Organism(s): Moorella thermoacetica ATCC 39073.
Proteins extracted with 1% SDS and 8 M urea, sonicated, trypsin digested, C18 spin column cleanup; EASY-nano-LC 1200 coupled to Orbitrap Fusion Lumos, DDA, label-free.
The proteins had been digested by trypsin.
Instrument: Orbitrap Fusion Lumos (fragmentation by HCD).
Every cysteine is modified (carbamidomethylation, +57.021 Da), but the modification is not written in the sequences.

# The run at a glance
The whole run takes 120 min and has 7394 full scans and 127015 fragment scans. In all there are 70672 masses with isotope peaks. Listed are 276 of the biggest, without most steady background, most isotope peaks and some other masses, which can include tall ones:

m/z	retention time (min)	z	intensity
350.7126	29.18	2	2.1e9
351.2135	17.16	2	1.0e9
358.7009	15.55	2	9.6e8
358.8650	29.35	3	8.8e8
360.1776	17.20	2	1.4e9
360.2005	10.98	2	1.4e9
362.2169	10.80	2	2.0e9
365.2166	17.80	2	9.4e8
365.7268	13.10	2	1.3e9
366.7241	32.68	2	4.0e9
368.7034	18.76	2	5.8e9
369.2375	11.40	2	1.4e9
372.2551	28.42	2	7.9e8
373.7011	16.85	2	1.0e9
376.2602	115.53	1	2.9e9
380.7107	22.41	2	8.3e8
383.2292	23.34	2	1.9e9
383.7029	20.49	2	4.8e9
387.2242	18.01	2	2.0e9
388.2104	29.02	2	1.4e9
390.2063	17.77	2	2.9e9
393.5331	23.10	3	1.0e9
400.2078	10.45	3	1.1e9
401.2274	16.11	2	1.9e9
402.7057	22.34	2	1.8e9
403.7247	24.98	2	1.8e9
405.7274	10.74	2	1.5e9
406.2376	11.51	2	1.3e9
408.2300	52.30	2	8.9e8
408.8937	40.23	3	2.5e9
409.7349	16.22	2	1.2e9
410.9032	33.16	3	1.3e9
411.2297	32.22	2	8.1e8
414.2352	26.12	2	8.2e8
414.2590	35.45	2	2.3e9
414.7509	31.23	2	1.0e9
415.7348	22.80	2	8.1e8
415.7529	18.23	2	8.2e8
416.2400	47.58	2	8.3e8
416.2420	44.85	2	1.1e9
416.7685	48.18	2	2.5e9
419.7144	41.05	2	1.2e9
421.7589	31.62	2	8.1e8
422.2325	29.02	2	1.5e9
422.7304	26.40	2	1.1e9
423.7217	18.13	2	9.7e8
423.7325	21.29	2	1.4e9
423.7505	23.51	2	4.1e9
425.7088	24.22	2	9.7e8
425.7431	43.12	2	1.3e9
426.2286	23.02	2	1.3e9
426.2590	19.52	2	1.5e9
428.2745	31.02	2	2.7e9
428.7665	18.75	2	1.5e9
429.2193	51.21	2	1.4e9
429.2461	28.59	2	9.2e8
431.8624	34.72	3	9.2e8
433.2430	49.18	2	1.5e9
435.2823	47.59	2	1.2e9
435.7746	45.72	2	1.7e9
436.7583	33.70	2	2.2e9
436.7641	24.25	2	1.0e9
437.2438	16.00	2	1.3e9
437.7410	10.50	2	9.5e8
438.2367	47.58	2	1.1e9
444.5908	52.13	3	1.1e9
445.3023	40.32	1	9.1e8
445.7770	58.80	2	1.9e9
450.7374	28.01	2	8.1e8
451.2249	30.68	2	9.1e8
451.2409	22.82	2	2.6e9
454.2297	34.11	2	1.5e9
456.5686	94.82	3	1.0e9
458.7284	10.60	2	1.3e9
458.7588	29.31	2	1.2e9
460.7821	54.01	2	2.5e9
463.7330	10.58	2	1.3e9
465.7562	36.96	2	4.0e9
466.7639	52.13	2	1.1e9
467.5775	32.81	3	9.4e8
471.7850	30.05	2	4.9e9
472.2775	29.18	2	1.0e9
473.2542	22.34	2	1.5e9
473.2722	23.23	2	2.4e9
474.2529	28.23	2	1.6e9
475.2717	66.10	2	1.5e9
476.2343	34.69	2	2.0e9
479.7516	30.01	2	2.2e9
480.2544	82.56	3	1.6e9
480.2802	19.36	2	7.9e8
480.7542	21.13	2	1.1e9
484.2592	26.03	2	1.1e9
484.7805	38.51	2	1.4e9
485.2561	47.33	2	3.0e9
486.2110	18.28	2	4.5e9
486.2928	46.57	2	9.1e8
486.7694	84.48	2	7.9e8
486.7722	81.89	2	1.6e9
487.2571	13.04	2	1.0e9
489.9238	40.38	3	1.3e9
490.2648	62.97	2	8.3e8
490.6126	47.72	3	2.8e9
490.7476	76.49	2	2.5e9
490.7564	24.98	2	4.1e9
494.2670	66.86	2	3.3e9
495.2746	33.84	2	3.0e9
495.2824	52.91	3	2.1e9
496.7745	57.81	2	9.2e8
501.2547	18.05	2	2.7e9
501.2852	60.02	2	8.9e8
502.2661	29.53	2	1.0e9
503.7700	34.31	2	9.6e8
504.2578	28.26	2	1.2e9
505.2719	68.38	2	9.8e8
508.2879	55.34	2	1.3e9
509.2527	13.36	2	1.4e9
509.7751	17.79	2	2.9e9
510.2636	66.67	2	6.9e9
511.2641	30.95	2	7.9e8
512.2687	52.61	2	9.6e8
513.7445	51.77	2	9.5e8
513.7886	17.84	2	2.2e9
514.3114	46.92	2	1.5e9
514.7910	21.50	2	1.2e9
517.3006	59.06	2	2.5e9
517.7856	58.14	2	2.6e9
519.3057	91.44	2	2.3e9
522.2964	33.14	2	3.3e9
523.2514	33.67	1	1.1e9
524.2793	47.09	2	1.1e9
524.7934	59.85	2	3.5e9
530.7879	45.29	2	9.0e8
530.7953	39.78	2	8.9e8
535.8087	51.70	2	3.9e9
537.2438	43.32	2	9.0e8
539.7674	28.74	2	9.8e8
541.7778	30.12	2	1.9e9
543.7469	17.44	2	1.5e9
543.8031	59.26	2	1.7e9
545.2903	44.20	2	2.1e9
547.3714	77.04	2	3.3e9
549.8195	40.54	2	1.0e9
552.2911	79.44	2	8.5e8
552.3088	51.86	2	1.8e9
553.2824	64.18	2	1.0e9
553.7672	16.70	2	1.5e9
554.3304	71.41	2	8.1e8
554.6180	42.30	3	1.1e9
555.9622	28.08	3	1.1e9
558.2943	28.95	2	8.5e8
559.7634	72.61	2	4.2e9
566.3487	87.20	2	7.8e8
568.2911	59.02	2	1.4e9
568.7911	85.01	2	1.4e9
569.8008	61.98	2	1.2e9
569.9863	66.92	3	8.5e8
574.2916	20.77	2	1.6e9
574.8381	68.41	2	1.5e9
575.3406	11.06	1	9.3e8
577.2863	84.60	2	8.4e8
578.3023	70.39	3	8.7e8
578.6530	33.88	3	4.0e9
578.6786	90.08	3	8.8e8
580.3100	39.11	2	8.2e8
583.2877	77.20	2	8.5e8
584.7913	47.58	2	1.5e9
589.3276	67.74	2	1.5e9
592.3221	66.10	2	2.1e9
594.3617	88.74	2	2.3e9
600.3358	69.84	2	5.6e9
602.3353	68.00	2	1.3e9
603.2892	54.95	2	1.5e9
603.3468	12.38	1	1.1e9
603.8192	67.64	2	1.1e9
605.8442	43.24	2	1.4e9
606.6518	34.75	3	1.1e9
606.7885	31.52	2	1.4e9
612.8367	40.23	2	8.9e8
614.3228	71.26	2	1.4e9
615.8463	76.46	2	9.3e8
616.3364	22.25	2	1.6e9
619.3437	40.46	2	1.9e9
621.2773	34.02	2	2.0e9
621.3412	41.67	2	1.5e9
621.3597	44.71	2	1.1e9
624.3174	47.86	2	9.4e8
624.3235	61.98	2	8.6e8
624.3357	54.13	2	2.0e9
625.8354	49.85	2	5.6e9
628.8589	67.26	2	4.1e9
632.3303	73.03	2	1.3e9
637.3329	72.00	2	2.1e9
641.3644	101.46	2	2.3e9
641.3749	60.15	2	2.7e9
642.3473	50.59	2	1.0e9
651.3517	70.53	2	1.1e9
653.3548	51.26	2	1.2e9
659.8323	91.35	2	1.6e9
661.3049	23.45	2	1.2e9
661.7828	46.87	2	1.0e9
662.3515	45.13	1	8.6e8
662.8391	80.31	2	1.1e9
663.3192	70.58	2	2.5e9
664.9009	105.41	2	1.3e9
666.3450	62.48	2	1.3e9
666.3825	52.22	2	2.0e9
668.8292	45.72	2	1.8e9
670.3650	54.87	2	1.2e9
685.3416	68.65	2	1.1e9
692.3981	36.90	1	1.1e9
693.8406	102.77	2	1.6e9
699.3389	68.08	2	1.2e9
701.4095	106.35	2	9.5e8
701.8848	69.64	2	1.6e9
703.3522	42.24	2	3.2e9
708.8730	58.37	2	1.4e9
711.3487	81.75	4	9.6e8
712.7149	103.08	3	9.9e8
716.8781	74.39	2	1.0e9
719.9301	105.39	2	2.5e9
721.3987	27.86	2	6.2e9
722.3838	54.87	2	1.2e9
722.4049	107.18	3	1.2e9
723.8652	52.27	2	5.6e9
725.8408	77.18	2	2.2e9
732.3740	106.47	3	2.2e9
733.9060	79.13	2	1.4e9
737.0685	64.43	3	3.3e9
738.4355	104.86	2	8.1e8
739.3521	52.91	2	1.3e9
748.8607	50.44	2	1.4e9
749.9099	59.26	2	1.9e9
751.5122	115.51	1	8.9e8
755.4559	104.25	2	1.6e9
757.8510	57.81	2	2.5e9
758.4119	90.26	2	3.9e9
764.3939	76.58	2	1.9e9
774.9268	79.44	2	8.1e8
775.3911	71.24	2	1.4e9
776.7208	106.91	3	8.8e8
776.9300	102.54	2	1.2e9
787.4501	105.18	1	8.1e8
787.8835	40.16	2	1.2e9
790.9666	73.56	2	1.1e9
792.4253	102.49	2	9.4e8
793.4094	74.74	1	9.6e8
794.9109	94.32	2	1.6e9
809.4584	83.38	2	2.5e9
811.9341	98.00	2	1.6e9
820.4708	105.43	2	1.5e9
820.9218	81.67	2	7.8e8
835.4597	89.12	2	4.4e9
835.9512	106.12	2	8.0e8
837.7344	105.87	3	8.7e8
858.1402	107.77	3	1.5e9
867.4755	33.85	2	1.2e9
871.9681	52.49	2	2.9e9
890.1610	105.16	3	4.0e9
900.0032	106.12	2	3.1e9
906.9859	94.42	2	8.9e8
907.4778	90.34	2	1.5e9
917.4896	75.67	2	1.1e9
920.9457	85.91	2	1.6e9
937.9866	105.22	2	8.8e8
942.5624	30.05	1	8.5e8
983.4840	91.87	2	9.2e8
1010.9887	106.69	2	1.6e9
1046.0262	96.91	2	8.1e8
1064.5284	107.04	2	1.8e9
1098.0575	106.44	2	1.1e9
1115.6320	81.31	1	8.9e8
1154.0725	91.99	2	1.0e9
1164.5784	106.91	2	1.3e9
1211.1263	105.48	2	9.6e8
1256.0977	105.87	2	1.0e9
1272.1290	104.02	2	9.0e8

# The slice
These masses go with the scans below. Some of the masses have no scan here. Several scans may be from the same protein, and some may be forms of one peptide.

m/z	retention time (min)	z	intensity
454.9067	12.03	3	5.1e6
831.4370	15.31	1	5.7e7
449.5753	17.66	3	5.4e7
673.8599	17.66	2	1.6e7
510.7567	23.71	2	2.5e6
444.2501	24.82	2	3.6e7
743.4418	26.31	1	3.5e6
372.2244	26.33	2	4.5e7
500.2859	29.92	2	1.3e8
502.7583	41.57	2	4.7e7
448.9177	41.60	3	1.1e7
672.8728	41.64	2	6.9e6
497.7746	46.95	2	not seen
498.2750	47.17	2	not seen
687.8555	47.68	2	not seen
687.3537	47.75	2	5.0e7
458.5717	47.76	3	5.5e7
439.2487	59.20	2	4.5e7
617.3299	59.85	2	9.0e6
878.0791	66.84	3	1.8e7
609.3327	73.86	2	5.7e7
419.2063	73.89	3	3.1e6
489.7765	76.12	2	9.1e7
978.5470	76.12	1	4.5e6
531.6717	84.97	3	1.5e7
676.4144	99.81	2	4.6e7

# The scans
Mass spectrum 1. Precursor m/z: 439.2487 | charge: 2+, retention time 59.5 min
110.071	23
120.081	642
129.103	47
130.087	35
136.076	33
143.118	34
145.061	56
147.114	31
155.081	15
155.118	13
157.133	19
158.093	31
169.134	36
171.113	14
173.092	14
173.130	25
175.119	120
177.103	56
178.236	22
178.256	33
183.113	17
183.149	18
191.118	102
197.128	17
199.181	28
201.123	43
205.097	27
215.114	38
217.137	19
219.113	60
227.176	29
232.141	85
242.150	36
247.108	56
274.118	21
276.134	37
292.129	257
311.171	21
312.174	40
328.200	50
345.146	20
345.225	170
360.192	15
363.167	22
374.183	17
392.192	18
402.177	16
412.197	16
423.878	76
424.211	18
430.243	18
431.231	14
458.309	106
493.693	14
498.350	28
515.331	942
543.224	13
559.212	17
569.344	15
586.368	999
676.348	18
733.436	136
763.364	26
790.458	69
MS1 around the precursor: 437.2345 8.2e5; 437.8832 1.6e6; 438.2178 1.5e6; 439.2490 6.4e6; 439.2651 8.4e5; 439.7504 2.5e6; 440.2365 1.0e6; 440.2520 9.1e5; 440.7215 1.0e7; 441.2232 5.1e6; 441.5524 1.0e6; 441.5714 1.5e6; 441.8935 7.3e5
Peptide candidates:
#1 SGFAGLIGR, probability 0.99
Fragment ions: {"y1": 175.119, "y2": 232.141, "y3": 345.225, "y4": 458.309, "y5": 515.331, "y6": 586.368, "y7": 733.436, "y8": 790.458, "b2": 145.061, "b3": 292.129, "b4": 363.167, "y1-NH3": 158.093, "y2-NH3": 215.114, "y3-NH3": 328.200, "y6-NH3": 569.344, "b3-H2O": 274.118, "b5-H2O": 402.177, "p-H2O++": 430.243, "int GL-CO": 143.118, "int GL": 171.113, "int GF-CO": 177.103, "int FA-CO": 191.118, "int LI-CO": 199.181, "int GF": 205.097, "int FA": 219.113, "int LI": 227.176, "int AGL": 242.150, "int GFA": 276.134, "immonium F": 120.081}

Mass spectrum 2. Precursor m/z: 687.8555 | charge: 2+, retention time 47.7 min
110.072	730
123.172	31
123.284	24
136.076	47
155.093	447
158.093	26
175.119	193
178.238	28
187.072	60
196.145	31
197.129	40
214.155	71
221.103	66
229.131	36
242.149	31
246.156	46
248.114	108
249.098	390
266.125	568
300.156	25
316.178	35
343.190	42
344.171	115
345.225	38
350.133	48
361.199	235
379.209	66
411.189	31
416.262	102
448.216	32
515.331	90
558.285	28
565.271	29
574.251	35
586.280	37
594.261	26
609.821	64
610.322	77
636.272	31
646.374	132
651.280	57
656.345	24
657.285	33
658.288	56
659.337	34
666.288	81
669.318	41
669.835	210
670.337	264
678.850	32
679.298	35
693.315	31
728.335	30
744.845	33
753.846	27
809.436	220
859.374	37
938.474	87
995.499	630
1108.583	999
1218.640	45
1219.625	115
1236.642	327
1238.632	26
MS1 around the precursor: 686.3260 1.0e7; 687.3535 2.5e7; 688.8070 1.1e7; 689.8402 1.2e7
Peptide candidates:
#1 HQLGEYMVAVAR with an M+1 precursor, probability 0.99
Fragment ions: {"y1": 175.119, "y2": 246.156, "y3": 345.225, "y4": 416.262, "y5": 515.331, "y6": 646.374, "y7": 809.436, "y8": 938.474, "y9": 995.499, "y10": 1108.583, "y11": 1236.642, "b2": 266.125, "b3": 379.209, "b5": 565.271, "b6": 728.335, "b7": 859.374, "y1-NH3": 158.093, "y2-NH3": 229.131, "y11-H2O": 1218.640, "y11-NH3": 1219.625, "y11-H2O++": 609.821, "b2-H2O": 248.114, "b2-NH3": 249.098, "b3-H2O": 361.199, "int GE": 187.072, "int QL-CO": 214.155, "int QL": 242.149, "int LGE": 300.156, "int GEY": 350.133, "immonium H": 110.072, "immonium Y": 136.076, "y11-H2O++ isotope": 610.322}

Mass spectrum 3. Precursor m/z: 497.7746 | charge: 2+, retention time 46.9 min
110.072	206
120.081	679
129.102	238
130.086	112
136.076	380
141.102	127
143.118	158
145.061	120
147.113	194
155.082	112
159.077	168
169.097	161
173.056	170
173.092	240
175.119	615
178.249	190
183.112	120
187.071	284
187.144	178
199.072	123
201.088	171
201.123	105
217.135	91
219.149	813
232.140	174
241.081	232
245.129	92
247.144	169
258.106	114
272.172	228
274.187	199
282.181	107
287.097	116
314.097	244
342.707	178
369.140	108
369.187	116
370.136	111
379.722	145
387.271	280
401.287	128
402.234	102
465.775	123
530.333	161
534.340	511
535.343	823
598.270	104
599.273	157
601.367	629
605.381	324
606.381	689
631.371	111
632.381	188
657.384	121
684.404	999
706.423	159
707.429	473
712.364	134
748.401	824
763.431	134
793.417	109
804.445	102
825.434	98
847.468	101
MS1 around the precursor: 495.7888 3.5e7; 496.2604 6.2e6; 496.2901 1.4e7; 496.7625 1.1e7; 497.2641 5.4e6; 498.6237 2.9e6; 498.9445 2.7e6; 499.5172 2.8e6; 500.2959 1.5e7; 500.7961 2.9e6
Peptide candidates:
#1 FVM(ox)AELIR, probability 0.99
Fragment ions: {"y1": 175.119, "y3": 401.287, "y4": 530.333, "y5": 601.367, "y6": 748.401, "y7": 847.468, "b2": 247.144, "y6-CH4SO": 684.404, "a2": 219.149, "p-CH4SO++": 465.775, "immonium F": 120.081}
Likely interfering peptide: DGNTAFLVR (2+, m/z 496.76): b2 173.056, y2 274.187, b3 287.097, y3 387.271, y4 534.340, y5 605.381, y6 706.423

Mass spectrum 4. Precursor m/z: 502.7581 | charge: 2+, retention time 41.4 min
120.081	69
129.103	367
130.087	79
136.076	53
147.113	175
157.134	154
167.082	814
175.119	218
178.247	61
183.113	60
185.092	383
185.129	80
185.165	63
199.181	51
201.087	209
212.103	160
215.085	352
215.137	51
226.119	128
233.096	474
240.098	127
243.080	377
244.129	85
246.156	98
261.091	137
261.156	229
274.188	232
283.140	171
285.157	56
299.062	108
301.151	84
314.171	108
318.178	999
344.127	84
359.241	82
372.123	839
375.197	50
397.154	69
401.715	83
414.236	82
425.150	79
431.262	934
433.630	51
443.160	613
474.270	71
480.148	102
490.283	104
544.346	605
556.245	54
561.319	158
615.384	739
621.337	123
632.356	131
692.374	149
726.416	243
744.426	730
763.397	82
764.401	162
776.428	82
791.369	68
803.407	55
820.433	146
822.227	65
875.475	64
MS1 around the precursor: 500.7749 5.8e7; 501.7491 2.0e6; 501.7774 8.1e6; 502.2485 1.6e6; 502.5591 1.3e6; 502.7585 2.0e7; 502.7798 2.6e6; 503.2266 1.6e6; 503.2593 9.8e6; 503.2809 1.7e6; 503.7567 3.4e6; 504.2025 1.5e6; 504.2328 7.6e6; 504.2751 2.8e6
Peptide candidates:
#1 EMEALLGNK, probability 0.99
Fragment ions: {"y1": 147.113, "y2": 261.156, "y3": 318.178, "y4": 431.262, "y5": 544.346, "y6": 615.384, "y7": 744.426, "y8": 875.475, "b2": 261.091, "y1-H2O": 129.103, "y1-NH3": 130.087, "y2-NH3": 244.129, "y3-NH3": 301.151, "y4-NH3": 414.236, "y7-H2O": 726.416, "b2-H2O": 243.080, "b3-H2O": 372.123, "b4-H2O": 443.160, "b5-H2O": 556.245, "a2": 233.096, "int AL-CO": 157.134, "int AL": 185.129, "int EA": 201.087, "int LGN": 285.157, "int EAL": 314.171}

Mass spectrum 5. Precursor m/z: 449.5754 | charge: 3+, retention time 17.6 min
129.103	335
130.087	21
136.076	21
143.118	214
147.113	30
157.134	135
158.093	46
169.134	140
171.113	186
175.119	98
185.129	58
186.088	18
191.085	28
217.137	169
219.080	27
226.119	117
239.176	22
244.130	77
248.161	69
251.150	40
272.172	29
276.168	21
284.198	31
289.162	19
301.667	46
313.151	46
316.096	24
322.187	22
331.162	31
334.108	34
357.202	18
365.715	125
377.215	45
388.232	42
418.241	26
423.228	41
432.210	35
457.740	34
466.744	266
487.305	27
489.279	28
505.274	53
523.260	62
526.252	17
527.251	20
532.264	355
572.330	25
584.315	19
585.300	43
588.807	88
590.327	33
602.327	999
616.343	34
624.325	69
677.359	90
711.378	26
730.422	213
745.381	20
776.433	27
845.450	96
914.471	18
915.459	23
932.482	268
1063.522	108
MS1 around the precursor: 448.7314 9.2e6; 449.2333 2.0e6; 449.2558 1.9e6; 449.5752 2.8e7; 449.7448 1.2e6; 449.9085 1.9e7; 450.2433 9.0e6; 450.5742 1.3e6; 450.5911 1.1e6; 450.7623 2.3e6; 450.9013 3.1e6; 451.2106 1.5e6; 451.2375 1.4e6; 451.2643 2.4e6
Peptide candidates:
#1 VAIMSDKPQTTR, probability 0.99
Fragment ions: {"y1": 175.119, "y2": 276.168, "y3": 377.215, "y4": 505.274, "y5": 602.327, "y5++": 301.667, "y6": 730.422, "y6++": 365.715, "y7": 845.450, "y7++": 423.228, "y8": 932.482, "y8++": 466.744, "y9": 1063.522, "y9++": 532.264, "y10++": 588.807, "y11++": 624.325, "b2": 171.113, "b3": 284.198, "y1-NH3": 158.093, "y5-H2O": 584.315, "y5-NH3": 585.300, "y6-NH3++": 357.202, "y8-H2O": 914.471, "y8-NH3": 915.459, "y8-H2O++": 457.740, "y9-H2O++": 523.260, "a2": 143.118, "int AI-CO": 157.134, "int AI": 185.129, "int MS-CO": 191.085, "int MS": 219.080, "int PQ": 226.119, "int DK": 244.130, "int SDK-H2O": 313.151, "int MSD-H2O": 316.096, "int SDK": 331.162, "int MSD": 334.108}

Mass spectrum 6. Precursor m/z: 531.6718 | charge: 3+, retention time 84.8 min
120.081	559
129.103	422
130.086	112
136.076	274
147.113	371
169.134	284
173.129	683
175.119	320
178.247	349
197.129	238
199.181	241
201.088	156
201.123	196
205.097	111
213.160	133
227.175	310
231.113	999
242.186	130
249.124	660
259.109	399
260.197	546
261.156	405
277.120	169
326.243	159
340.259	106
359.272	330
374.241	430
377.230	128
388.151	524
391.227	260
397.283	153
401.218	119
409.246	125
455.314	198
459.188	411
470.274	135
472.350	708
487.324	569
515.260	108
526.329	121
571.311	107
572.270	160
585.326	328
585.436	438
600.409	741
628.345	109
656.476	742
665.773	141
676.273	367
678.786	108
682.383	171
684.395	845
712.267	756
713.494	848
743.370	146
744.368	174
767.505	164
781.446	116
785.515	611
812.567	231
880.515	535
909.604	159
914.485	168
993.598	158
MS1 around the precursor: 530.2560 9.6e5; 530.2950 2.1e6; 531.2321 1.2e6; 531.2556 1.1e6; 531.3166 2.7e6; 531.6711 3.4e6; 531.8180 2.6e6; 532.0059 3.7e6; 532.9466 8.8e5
Peptide candidates:
#1 LKEVDVPVILILNK, probability 0.99
Fragment ions: {"y1": 147.113, "y2": 261.156, "y3": 374.241, "y4": 487.324, "y5": 600.409, "y6": 713.494, "y7": 812.567, "y8++": 455.314, "b2": 242.186, "b5": 585.326, "b6": 684.395, "b7": 781.446, "b7++": 391.227, "b8": 880.515, "b9": 993.598, "y1-H2O": 129.103, "y1-NH3": 130.086, "int VIL": 326.243, "int ILI": 340.259}
Likely interfering peptide: EFEAILVLK (2+, m/z 531.32): y2 260.197, b2 277.120, y4 472.350, y5 585.436, y6 656.476, y7 785.515

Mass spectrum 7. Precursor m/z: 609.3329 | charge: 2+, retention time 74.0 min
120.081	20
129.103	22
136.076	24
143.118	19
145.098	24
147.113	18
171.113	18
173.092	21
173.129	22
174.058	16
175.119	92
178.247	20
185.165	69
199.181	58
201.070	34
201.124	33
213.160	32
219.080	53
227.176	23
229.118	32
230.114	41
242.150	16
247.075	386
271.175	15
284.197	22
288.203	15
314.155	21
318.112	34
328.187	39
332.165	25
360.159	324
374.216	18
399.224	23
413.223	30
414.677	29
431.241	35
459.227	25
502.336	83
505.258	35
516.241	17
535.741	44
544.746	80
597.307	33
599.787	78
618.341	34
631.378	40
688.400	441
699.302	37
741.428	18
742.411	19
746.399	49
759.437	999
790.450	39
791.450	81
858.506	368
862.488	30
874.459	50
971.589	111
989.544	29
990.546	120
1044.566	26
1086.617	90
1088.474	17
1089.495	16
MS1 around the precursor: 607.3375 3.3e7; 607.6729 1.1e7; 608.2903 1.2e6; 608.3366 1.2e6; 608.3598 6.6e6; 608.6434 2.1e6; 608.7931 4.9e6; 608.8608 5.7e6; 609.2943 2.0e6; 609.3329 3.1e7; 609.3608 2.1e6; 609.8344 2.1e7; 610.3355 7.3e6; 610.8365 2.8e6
Peptide candidates:
#1 MDLVAGETLIR, probability 0.99
Fragment ions: {"y1": 175.119, "y2": 288.203, "y4": 502.336, "y5": 631.378, "y6": 688.400, "y7": 759.437, "y8": 858.506, "y9": 971.589, "y10": 1086.617, "b2": 247.075, "b3": 360.159, "b4": 459.227, "y2-NH3": 271.175, "y7-H2O": 741.428, "y7-NH3": 742.411, "a2": 219.080, "a3": 332.165, "int VA-CO": 143.118, "int VA": 171.113, "int LV-CO": 185.165, "int LI-CO": 199.181, "int DL-CO": 201.124, "int LV": 213.160, "int LI": 227.176, "int DL": 229.118, "int LVA": 284.197, "int DLV": 328.187, "int DLVA": 399.224}

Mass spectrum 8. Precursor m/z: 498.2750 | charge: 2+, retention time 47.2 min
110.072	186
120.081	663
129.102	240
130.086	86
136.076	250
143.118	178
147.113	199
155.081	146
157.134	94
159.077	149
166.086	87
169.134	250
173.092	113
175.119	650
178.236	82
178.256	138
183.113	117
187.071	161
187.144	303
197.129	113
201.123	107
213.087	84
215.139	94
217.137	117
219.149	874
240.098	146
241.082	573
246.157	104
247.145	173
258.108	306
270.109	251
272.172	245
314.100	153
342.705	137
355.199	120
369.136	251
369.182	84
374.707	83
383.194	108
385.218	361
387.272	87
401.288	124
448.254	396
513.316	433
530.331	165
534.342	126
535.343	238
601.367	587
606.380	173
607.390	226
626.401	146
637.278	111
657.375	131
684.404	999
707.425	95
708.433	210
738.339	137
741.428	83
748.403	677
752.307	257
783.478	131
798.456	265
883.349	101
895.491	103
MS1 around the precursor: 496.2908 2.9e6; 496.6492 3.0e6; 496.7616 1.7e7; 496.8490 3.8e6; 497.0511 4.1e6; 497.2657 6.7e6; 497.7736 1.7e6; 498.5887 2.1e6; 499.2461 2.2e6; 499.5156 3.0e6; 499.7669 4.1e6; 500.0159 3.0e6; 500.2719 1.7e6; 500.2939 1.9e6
Peptide candidates:
#1 FVM(ox)AELIR with an M+1 precursor, probability 0.99
Fragment ions: {"y1": 175.119, "y3": 401.288, "y4": 530.331, "y5": 601.367, "y6": 748.403, "y6++": 374.707, "b2": 247.145, "y6-CH4SO": 684.404, "y6-CH4SO++": 342.705, "y7-CH4SO": 783.478, "a2": 219.149, "immonium F": 120.081}

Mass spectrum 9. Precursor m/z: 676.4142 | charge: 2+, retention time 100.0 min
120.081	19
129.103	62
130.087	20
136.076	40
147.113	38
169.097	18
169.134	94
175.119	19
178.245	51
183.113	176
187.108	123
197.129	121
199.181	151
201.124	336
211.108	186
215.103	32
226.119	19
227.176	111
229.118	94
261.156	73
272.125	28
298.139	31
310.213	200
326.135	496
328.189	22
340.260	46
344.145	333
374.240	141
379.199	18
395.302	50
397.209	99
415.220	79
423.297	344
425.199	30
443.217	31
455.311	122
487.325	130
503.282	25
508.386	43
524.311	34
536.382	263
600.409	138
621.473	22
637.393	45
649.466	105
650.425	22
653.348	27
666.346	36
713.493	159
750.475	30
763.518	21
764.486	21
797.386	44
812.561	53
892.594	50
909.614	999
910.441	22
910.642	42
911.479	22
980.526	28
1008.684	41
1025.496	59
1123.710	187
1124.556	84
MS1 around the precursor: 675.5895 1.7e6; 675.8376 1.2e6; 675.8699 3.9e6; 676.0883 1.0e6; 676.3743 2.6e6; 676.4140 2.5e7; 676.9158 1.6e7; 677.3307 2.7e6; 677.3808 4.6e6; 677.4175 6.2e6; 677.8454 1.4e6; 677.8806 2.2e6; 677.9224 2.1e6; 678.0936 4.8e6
Compared with scan 6, the neutral mass is about 241.18 Da lighter. Recurring here: that scan's y1, y2, y3, y4, y5, y6, y7 and y8++. Shifted by that mass: that scan's b5 to 344.145 (b3 here), b6 to 443.217 (b4 here).
Peptide candidates:
#1 EVDVPVILILNK, probability 0.99
Fragment ions: {"y1": 147.113, "y2": 261.156, "y3": 374.240, "y4": 487.325, "y5": 600.409, "y6": 713.493, "y7": 812.561, "y8": 909.614, "y8++": 455.311, "y9": 1008.684, "y10": 1123.710, "b2": 229.118, "b3": 344.145, "b4": 443.217, "y1-H2O": 129.103, "y1-NH3": 130.087, "y8-NH3": 892.594, "b2-H2O": 211.108, "b3-H2O": 326.135, "b4-H2O": 425.199, "a2": 201.124, "a4": 415.220, "int VP-CO": 169.134, "int VD-CO": 187.108, "int VP": 197.129, "int VD": 215.103, "int PVI": 310.213, "int ILI": 340.260, "int PVIL": 423.297, "int PVILI": 536.382, "int PVILIL": 649.466}
Likely interfering peptide: LIVDLMYEGGIK (2+, m/z 675.87): b2 227.176, y5 503.282, y6 666.346, y7 797.386, y9 1025.496

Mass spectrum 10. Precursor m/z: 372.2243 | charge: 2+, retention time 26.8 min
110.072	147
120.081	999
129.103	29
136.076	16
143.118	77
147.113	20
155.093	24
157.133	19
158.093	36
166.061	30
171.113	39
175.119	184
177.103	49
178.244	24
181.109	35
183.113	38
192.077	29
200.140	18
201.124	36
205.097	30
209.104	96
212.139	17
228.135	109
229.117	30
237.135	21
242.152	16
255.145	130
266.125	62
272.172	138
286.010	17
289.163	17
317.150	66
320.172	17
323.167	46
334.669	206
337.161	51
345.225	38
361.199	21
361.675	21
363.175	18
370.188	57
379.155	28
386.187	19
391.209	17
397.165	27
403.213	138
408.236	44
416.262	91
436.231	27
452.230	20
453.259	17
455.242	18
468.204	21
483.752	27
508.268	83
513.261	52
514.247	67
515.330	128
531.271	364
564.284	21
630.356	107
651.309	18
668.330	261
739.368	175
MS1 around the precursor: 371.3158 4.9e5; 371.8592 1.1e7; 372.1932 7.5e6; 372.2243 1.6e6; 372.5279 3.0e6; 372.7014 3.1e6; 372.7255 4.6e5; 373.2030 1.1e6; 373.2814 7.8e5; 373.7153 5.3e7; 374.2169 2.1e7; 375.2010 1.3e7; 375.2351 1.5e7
Peptide candidates:
#1 LDVAAVR, probability 0.90
Fragment ions: {"y1": 175.119, "y3": 345.225, "y4": 416.262, "y5": 515.330, "y6": 630.356, "b2": 229.117, "y1-NH3": 158.093, "a2": 201.124}
Likely interfering peptide: FGGLAHQMPR (3+, m/z 371.86): b2 205.097, y2 272.172, y3 403.213, y4 531.271, y5 668.330, y6 739.368

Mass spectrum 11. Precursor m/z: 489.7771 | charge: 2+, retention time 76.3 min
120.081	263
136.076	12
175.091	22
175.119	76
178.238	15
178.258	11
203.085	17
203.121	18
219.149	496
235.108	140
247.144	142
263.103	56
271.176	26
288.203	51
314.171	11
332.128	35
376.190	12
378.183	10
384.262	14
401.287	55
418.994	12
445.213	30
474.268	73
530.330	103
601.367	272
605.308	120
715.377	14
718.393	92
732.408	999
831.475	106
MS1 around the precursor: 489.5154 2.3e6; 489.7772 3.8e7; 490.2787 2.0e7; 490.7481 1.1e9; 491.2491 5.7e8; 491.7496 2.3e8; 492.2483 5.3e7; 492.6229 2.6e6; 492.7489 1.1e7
Against scan 3, this peptide measures about 16.00 Da lighter. Recurring here: scan 3's b2, y1, y3, y4 and y5. Shifted by that mass: scan 3's y6 to 732.408, y7 to 831.475.
Peptide candidates:
#1 FVMAELIR, probability 0.99
Fragment ions: {"y1": 175.119, "y2": 288.203, "y3": 401.287, "y4": 530.330, "y5": 601.367, "y6": 732.408, "y7": 831.475, "b2": 247.144, "b3": 378.183, "y2-NH3": 271.176, "y3-NH3": 384.262, "y6-NH3": 715.377, "a2": 219.149, "int MA-CO": 175.091, "int MA": 203.085, "int AEL": 314.171, "int MAE": 332.128, "int MAEL": 445.213, "immonium F": 120.081}

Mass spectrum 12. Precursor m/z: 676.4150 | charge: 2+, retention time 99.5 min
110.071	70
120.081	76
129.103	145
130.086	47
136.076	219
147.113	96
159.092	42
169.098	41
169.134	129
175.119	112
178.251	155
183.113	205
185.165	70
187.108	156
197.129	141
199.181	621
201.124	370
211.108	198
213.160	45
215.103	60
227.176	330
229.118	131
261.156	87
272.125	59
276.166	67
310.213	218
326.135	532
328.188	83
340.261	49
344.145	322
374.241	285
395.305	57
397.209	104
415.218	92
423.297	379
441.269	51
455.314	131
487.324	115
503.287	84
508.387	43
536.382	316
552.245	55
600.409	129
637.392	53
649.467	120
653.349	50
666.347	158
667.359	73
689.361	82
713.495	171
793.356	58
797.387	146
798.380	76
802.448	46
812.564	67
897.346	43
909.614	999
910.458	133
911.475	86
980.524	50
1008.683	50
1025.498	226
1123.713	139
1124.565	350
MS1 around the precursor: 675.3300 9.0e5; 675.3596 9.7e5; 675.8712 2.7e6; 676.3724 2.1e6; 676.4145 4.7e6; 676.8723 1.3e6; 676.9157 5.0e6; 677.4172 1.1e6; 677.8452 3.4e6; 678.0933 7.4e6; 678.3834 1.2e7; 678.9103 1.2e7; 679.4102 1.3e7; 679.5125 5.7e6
The same precursor as scan 9. The peaks in common include that scan's y4, y5, y6, y7, y8, y8++, y9 and y10.
Peptide candidates:
#1 EVDVPVILILNK, probability 0.99
Fragment ions: {"y1": 147.113, "y2": 261.156, "y3": 374.241, "y4": 487.324, "y5": 600.409, "y6": 713.495, "y7": 812.564, "y8": 909.614, "y8++": 455.314, "y9": 1008.683, "y10": 1123.713, "b2": 229.118, "b3": 344.145, "y1-H2O": 129.103, "y1-NH3": 130.086, "b2-H2O": 211.108, "b3-H2O": 326.135, "a2": 201.124, "int PVI": 310.213, "int ILI": 340.261, "int PVIL": 423.297, "int PVILI": 536.382, "int PVILIL": 649.467}
Likely interfering peptide: LIVDLMYEGGIK (2+, m/z 675.87): b2 227.176, b4 441.269, y5 503.287, y6 666.347, y7 797.387, y9 1025.498, y10 1124.565

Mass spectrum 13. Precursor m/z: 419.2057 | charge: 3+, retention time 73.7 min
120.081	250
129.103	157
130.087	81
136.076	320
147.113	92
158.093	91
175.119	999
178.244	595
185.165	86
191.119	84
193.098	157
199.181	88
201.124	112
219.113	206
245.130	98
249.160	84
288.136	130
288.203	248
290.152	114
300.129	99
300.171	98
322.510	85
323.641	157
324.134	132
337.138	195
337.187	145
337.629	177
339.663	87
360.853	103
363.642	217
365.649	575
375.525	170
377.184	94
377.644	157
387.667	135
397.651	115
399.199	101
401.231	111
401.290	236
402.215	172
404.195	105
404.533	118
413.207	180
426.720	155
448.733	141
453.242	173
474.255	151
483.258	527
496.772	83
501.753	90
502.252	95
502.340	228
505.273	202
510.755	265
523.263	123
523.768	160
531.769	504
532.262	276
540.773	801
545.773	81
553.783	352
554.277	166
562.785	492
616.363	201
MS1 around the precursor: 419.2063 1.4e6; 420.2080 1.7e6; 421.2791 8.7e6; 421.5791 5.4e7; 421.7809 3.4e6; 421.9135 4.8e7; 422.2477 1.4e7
Compared with scan 7, this peptide measures about 37.94 Da heavier. Recurring here: scan 7's y1, y2 and y4.
Peptide candidates:
#1 MDLVAGETLIR + a calcium ion in place of two protons (+37.947 Da) (site open), probability 0.90
Fragment ions: {"y1": 175.119, "y2": 288.203, "y3": 401.290, "y4": 502.340, "y7++": 399.199, "y8++": 448.733, "y9++": 505.273, "y9+++": 337.187, "y10++": 562.785, "y10+++": 375.525, "y1-NH3": 158.093, "y10-H2O++": 553.783, "y10-NH3++": 554.277, "p-H2O+++": 413.207}

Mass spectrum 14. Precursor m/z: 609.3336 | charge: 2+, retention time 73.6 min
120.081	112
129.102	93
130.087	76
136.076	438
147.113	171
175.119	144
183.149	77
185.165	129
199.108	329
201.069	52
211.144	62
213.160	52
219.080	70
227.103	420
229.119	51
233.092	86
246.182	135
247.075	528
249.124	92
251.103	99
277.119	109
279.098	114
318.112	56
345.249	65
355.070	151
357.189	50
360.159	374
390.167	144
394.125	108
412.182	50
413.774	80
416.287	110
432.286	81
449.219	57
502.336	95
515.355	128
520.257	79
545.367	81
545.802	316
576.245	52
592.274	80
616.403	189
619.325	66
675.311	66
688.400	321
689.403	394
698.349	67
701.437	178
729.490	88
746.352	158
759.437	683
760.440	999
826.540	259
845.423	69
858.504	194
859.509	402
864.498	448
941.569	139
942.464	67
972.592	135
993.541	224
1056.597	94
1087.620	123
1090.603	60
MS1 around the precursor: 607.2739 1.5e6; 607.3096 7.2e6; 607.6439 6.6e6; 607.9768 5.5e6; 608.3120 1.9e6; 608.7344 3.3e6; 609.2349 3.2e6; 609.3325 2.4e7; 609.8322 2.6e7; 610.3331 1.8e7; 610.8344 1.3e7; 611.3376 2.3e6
Same precursor as scan 7 and at about the same time. The peaks in common include scan 7's b2, b3, y1, y4, y6, y7 and y8.
Peptide candidates:
#1 MDLVAGETLIR, probability 0.99
Fragment ions: {"y1": 175.119, "y4": 502.336, "y6": 688.400, "y7": 759.437, "y8": 858.504, "b2": 247.075, "b3": 360.159, "a2": 219.080}
Likely interfering peptide: YDDPIAIATLK (2+, m/z 610.33): y1 147.113, b2 279.098, b3 394.125, y5 545.367, y6 616.403, y7 729.490, y8 826.540, y9 941.569, y10 1056.597

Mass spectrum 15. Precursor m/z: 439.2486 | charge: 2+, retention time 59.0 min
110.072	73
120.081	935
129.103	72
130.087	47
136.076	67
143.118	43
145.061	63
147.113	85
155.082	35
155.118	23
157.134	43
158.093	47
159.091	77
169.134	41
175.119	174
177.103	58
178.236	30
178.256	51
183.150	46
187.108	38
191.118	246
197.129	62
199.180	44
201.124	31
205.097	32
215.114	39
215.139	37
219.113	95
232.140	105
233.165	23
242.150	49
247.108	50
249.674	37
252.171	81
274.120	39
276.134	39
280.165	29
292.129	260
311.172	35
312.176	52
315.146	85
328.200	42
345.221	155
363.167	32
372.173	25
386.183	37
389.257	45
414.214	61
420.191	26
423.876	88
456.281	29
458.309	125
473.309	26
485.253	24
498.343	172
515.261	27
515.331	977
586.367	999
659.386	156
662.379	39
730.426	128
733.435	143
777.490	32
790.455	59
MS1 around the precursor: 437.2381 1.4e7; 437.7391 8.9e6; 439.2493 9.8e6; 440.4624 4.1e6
The same precursor as scan 1. Shared peaks include scan 1's y1, y2, y3, y4, y5, y6, y7 and y8.
Peptide candidates:
#1 SGFAGLIGR, probability 0.99
Fragment ions: {"y1": 175.119, "y2": 232.140, "y3": 345.221, "y4": 458.309, "y5": 515.331, "y6": 586.367, "y7": 733.435, "y8": 790.455, "b2": 145.061, "b3": 292.129, "b4": 363.167, "b5": 420.191, "y1-NH3": 158.093, "y2-NH3": 215.114, "y3-NH3": 328.200, "b3-H2O": 274.120, "b6-H2O": 515.261, "int GF-CO": 177.103, "int FA-CO": 191.118, "int GF": 205.097, "int FA": 219.113, "int AGL": 242.150, "int GFA": 276.134, "immonium F": 120.081}

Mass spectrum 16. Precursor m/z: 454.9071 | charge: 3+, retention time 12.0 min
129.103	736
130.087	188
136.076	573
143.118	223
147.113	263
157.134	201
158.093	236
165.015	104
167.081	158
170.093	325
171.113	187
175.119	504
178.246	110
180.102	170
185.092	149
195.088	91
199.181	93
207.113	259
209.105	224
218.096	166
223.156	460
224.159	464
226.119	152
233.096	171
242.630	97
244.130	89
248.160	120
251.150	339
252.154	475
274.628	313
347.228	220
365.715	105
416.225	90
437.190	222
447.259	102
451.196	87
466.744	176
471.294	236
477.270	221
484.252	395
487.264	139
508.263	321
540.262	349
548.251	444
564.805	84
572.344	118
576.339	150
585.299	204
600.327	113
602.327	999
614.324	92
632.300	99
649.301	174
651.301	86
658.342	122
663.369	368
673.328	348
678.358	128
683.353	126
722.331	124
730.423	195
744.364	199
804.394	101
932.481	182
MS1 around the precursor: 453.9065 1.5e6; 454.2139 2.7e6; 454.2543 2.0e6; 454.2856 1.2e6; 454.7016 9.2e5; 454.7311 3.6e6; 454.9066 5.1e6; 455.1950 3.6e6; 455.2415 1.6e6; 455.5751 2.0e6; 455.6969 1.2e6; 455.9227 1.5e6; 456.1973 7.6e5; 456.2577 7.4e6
Compared with scan 5, the neutral mass is about 16.00 Da heavier. Recurring here: scan 5's b2, y1, y5, y6, y6++, y8 and y8++. Shifted by that mass, divided by the ion's charge: scan 5's y9++ to 540.262.
Peptide candidates:
#1 VAIM(ox)SDKPQTTR, probability 0.99
Fragment ions: {"y1": 175.119, "y5": 602.327, "y6": 730.423, "y6++": 365.715, "y8": 932.481, "y8++": 466.744, "y9++": 540.262, "b2": 171.113, "y1-NH3": 158.093, "y4-H2O": 487.264, "y5-NH3": 585.299, "y9-CH4SO++": 508.263, "b7-NH3": 744.364, "a2": 143.118}

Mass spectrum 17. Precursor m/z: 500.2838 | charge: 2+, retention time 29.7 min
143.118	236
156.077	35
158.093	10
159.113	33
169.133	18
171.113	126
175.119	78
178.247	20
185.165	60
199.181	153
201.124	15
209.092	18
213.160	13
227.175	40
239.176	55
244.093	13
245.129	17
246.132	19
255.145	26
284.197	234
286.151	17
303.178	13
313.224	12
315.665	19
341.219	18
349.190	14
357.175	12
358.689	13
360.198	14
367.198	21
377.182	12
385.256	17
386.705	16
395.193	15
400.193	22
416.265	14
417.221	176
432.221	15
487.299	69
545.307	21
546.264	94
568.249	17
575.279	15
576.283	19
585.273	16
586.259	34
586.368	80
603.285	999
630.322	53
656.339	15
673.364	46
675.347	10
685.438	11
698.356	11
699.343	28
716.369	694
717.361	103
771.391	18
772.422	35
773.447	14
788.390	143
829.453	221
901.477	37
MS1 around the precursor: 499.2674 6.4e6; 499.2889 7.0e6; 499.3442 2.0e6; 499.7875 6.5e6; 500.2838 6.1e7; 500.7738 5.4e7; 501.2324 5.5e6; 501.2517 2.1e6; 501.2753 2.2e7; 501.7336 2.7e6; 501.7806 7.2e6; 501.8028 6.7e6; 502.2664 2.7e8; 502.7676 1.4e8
Peptide candidates:
#1 GIIIGEGGQR, probability 0.99
Fragment ions: {"y1": 175.119, "y2": 303.178, "y3": 360.198, "y4": 417.221, "y5": 546.264, "y6": 603.285, "y7": 716.369, "y7++": 358.689, "y8": 829.453, "b2": 171.113, "b3": 284.197, "y1-NH3": 158.093, "y2-NH3": 286.151, "y4-NH3": 400.193, "y6-H2O": 585.273, "y6-NH3": 586.259, "y7-H2O": 698.356, "y7-NH3": 699.343, "a2": 143.118, "int II-CO": 199.181, "int II": 227.175, "int GEG": 244.093, "int IGEG": 357.175}
Likely interfering peptide: EPSVVAIQR (2+, m/z 499.79): y3 416.265, y4 487.299, y5 586.368, y6 685.438

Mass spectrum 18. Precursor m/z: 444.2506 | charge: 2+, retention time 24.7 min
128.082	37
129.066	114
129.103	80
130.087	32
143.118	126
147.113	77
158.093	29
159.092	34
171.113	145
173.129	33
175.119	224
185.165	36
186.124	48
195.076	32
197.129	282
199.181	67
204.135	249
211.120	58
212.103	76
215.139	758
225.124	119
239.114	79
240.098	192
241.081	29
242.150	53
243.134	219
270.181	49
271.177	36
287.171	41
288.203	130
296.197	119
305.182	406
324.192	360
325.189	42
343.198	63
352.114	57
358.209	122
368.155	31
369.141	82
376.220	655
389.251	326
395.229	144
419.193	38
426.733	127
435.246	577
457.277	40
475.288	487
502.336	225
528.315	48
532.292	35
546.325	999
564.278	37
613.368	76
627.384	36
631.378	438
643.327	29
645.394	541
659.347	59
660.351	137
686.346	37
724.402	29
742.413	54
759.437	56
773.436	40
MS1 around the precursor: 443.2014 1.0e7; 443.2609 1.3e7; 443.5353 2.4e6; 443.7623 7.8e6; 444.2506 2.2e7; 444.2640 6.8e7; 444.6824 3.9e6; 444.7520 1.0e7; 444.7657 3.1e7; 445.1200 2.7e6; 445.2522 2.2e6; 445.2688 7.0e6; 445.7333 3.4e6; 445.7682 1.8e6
Peptide candidates:
#1 QQELTLR, probability 0.99
Fragment ions: {"y1": 175.119, "y2": 288.203, "y3": 389.251, "y4": 502.336, "y5": 631.378, "y6": 759.437, "y1-NH3": 158.093, "y2-NH3": 271.177, "y5-H2O": 613.368, "y6-NH3": 742.413, "b2-H2O": 239.114, "b2-NH3": 240.098, "b3-H2O": 368.155, "b3-NH3": 369.141, "p-H2O++": 435.246}
Likely interfering peptide: ELVAVATGK (2+, m/z 444.26): y1 147.113, y2 204.135, b2 243.134, y3 305.182, y4 376.220, y5 475.288, y6 546.325, y7 645.394

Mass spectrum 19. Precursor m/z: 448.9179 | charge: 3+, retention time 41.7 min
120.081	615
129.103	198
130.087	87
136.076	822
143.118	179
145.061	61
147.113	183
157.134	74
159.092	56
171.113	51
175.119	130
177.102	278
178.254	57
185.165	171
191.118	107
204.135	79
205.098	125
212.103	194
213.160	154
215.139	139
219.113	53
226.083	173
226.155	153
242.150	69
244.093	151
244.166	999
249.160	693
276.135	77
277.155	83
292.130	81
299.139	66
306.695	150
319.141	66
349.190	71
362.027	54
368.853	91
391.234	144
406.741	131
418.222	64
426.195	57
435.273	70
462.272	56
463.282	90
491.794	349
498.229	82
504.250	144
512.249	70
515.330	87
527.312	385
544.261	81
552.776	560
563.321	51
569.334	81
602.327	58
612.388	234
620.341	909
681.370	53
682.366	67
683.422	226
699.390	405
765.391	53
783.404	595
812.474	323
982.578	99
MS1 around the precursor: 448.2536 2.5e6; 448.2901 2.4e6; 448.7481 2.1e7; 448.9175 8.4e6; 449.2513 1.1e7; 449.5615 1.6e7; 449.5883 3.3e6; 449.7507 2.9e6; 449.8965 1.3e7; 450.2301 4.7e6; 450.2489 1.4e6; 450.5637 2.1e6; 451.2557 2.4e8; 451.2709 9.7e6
Relative to scan 1, this peptide measures about 467.25 Da heavier. Recurring here: scan 1's b2 and b3. Moved by the same mass: scan 1's y2 to 699.390 (y7 here), y3 to 812.474 (y8 here), y5 to 982.578 (y10 here).
Peptide candidates:
#1 SGFAGLIGRPNAGK, probability 0.99
Fragment ions: {"y1": 147.113, "y2": 204.135, "y7": 699.390, "y8": 812.474, "y8++": 406.741, "y9++": 463.282, "y10": 982.578, "y10++": 491.794, "y11++": 527.312, "b2": 145.061, "b3": 292.130, "y1-H2O": 129.103, "y1-NH3": 130.087, "y7-NH3": 682.366, "int AGL": 242.150, "int GFA": 276.135, "immonium F": 120.081}
Likely interfering peptide: IYGTAFPK (2+, m/z 448.75): y2 244.166, b2 277.155, y3 391.234, y4 462.272, y5 563.321, y6 620.341, y7 783.404

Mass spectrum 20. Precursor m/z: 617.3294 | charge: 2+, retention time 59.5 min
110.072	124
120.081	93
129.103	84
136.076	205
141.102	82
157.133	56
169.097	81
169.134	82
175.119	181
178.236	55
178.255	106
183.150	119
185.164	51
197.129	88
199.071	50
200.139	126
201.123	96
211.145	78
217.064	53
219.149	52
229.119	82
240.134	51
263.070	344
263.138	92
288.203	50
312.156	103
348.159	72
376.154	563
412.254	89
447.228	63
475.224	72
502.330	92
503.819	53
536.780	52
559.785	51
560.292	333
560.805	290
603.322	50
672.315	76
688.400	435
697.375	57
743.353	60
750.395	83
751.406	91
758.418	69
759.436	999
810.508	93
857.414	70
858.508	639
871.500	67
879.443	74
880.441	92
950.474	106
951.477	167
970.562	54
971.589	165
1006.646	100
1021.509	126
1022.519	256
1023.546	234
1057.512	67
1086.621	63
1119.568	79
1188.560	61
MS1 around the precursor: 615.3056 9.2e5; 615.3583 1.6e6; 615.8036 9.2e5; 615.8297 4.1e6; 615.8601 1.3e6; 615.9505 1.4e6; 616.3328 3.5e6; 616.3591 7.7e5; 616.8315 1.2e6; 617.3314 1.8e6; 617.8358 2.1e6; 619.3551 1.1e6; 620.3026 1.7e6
Relative to scan 14, the neutral mass is about 15.99 Da heavier. Shared peaks include that scan's y1, y4, y6, y7 and y8. Moved by the same mass: that scan's b2 to 263.070, b3 to 376.154.
Peptide candidates:
#1 M(ox)DLVAGETLIR, probability 0.99
Fragment ions: {"y1": 175.119, "y2": 288.203, "y4": 502.330, "y6": 688.400, "y7": 759.436, "y8": 858.508, "y9": 971.589, "y10": 1086.621, "b2": 263.070, "b3": 376.154, "b4": 475.224, "b2-CH4SO": 199.071, "b3-CH4SO": 312.156, "a3": 348.159, "a4": 447.228, "int DL-CO": 201.123, "int DL": 229.119}

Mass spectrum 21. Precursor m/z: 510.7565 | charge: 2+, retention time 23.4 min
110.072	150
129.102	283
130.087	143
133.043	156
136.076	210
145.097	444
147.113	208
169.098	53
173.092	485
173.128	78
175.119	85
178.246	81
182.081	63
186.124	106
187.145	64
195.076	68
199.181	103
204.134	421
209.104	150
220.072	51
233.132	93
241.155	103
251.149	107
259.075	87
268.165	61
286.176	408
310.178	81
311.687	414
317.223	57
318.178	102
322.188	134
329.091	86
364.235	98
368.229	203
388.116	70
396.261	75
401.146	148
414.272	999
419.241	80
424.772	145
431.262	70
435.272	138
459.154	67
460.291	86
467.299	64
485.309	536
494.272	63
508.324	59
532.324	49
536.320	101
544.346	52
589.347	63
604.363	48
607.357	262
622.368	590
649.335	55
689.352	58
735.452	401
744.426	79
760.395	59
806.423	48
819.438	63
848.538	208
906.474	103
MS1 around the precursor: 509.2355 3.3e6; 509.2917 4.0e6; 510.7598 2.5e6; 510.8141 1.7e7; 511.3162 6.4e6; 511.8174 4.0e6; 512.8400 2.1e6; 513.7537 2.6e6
Relative to scan 4, this peptide measures about 16.00 Da heavier. Recurring here: scan 4's y1, y3, y4, y5 and y7.
Peptide candidates:
#1 EM(ox)EALLGNK, probability 0.85
Fragment ions: {"y1": 147.113, "y3": 318.178, "y4": 431.262, "y5": 544.346, "y7": 744.426, "y1-H2O": 129.102, "y1-NH3": 130.087, "b2-H2O": 259.075, "b3-H2O": 388.116, "b4-H2O": 459.154}
Likely interfering peptide: TAIIHAPIGK (2+, m/z 510.81): b2 173.092, y2 204.134, b3 286.176, y4 414.272, y5 485.309, b5 536.320, b6 607.357, y6 622.368, y7 735.452, y8 848.538

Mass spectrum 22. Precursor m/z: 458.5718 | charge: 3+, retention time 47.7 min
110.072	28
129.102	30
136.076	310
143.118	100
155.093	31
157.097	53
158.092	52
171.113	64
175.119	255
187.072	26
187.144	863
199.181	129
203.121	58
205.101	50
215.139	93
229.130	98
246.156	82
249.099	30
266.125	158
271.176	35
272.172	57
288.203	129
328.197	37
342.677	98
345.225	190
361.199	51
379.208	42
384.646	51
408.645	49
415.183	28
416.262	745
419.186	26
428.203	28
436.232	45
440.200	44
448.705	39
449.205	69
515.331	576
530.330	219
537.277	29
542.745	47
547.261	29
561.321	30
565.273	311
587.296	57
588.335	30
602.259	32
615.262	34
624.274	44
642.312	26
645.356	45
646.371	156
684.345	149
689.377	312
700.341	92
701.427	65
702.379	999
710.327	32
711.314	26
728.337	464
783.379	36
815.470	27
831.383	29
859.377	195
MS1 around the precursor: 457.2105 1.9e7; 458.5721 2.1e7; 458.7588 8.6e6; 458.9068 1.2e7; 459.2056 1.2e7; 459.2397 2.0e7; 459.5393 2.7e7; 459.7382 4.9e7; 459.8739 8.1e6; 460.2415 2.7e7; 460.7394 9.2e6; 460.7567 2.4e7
Peptide candidates:
#1 HQLGEYMVAVAR, probability 0.99
Fragment ions: {"y1": 175.119, "y2": 246.156, "y3": 345.225, "y4": 416.262, "y5": 515.331, "y6": 646.371, "b2": 266.125, "b3": 379.208, "b4": 436.232, "b5": 565.273, "b6": 728.337, "b7": 859.377, "y1-NH3": 158.092, "y2-NH3": 229.130, "y3-NH3": 328.197, "b2-NH3": 249.099, "b3-H2O": 361.199, "b5-H2O": 547.261, "b6-H2O": 710.327, "b6-NH3": 711.314, "a5": 537.277, "a6": 700.341, "a7": 831.383, "int LG-CO": 143.118, "int LG": 171.113, "int GE": 187.072, "immonium H": 110.072, "immonium Y": 136.076}

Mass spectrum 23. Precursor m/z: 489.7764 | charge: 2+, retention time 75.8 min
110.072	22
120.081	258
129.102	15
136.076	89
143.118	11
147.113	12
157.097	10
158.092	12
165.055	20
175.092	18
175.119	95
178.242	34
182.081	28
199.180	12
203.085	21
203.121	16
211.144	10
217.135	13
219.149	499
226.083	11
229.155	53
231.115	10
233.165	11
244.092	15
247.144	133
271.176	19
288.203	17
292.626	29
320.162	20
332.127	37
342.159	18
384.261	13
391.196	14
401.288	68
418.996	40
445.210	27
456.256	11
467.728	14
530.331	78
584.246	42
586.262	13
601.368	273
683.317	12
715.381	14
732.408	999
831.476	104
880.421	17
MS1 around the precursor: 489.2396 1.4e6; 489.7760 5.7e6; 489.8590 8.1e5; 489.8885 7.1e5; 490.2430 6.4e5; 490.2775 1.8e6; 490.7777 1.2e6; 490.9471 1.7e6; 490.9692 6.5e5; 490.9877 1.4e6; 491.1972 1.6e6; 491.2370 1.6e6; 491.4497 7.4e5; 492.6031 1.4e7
The same precursor as scan 11 and at about the same time. Recurring here: scan 11's b2, y1, y2, y3, y4, y5, y6 and y7.
Peptide candidates:
#1 FVMAELIR, probability 0.99
Fragment ions: {"y1": 175.119, "y2": 288.203, "y3": 401.288, "y4": 530.331, "y5": 601.368, "y6": 732.408, "y7": 831.476, "b2": 247.144, "y1-NH3": 158.092, "y2-NH3": 271.176, "y3-NH3": 384.261, "y6-NH3": 715.381, "a2": 219.149, "int MA-CO": 175.092, "int MA": 203.085, "int VM-CO": 203.121, "int VM": 231.115, "int MAE": 332.127, "int MAEL": 445.210, "immonium F": 120.081}

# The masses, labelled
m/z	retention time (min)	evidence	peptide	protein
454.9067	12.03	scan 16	VAIM(ox)SDKPQTTR	era
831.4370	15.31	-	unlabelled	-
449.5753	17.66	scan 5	VAIMSDKPQTTR	era
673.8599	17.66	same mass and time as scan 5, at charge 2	VAIMSDKPQTTR	era
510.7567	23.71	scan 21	EM(ox)EALLGNK	era
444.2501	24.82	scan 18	QQELTLR	era
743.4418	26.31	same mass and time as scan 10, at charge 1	LDVAAVR	era
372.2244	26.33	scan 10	LDVAAVR	era
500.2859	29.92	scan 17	GIIIGEGGQR	era
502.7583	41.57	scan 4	EMEALLGNK	era
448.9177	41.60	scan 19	SGFAGLIGRPNAGK	era
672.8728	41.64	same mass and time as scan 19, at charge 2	SGFAGLIGRPNAGK	era
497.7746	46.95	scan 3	FVM(ox)AELIR	era
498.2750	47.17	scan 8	FVM(ox)AELIR with an M+1 precursor	era
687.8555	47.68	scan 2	HQLGEYMVAVAR with an M+1 precursor	era
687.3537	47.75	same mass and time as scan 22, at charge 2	HQLGEYMVAVAR	era
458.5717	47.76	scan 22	HQLGEYMVAVAR	era
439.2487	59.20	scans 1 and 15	SGFAGLIGR	era
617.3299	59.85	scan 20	M(ox)DLVAGETLIR	era
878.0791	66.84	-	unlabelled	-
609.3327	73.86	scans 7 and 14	MDLVAGETLIR	era
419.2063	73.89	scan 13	MDLVAGETLIR with a calcium ion in place of two protons (+37.947 Da) (unlocalised)	era
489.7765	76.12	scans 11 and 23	FVMAELIR	era
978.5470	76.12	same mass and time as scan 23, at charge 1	FVMAELIR	era
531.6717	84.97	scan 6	LKEVDVPVILILNK	era
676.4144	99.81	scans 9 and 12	EVDVPVILILNK	era

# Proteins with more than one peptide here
- Scans 1, 2, 3, 4, 5, 6, 7, 8, 9, 10, 11, 12, 13, 14, 15, 16, 17, 18, 19, 20, 21, 22 and 23: 12 peptides of GTPase Era (era, Q2RKV9). These scans cover residues 7-20, 32-43, 70-81, 111-135, 144-150, 190-197, 242-251, 262-270 and 285-291 of its 301 residues.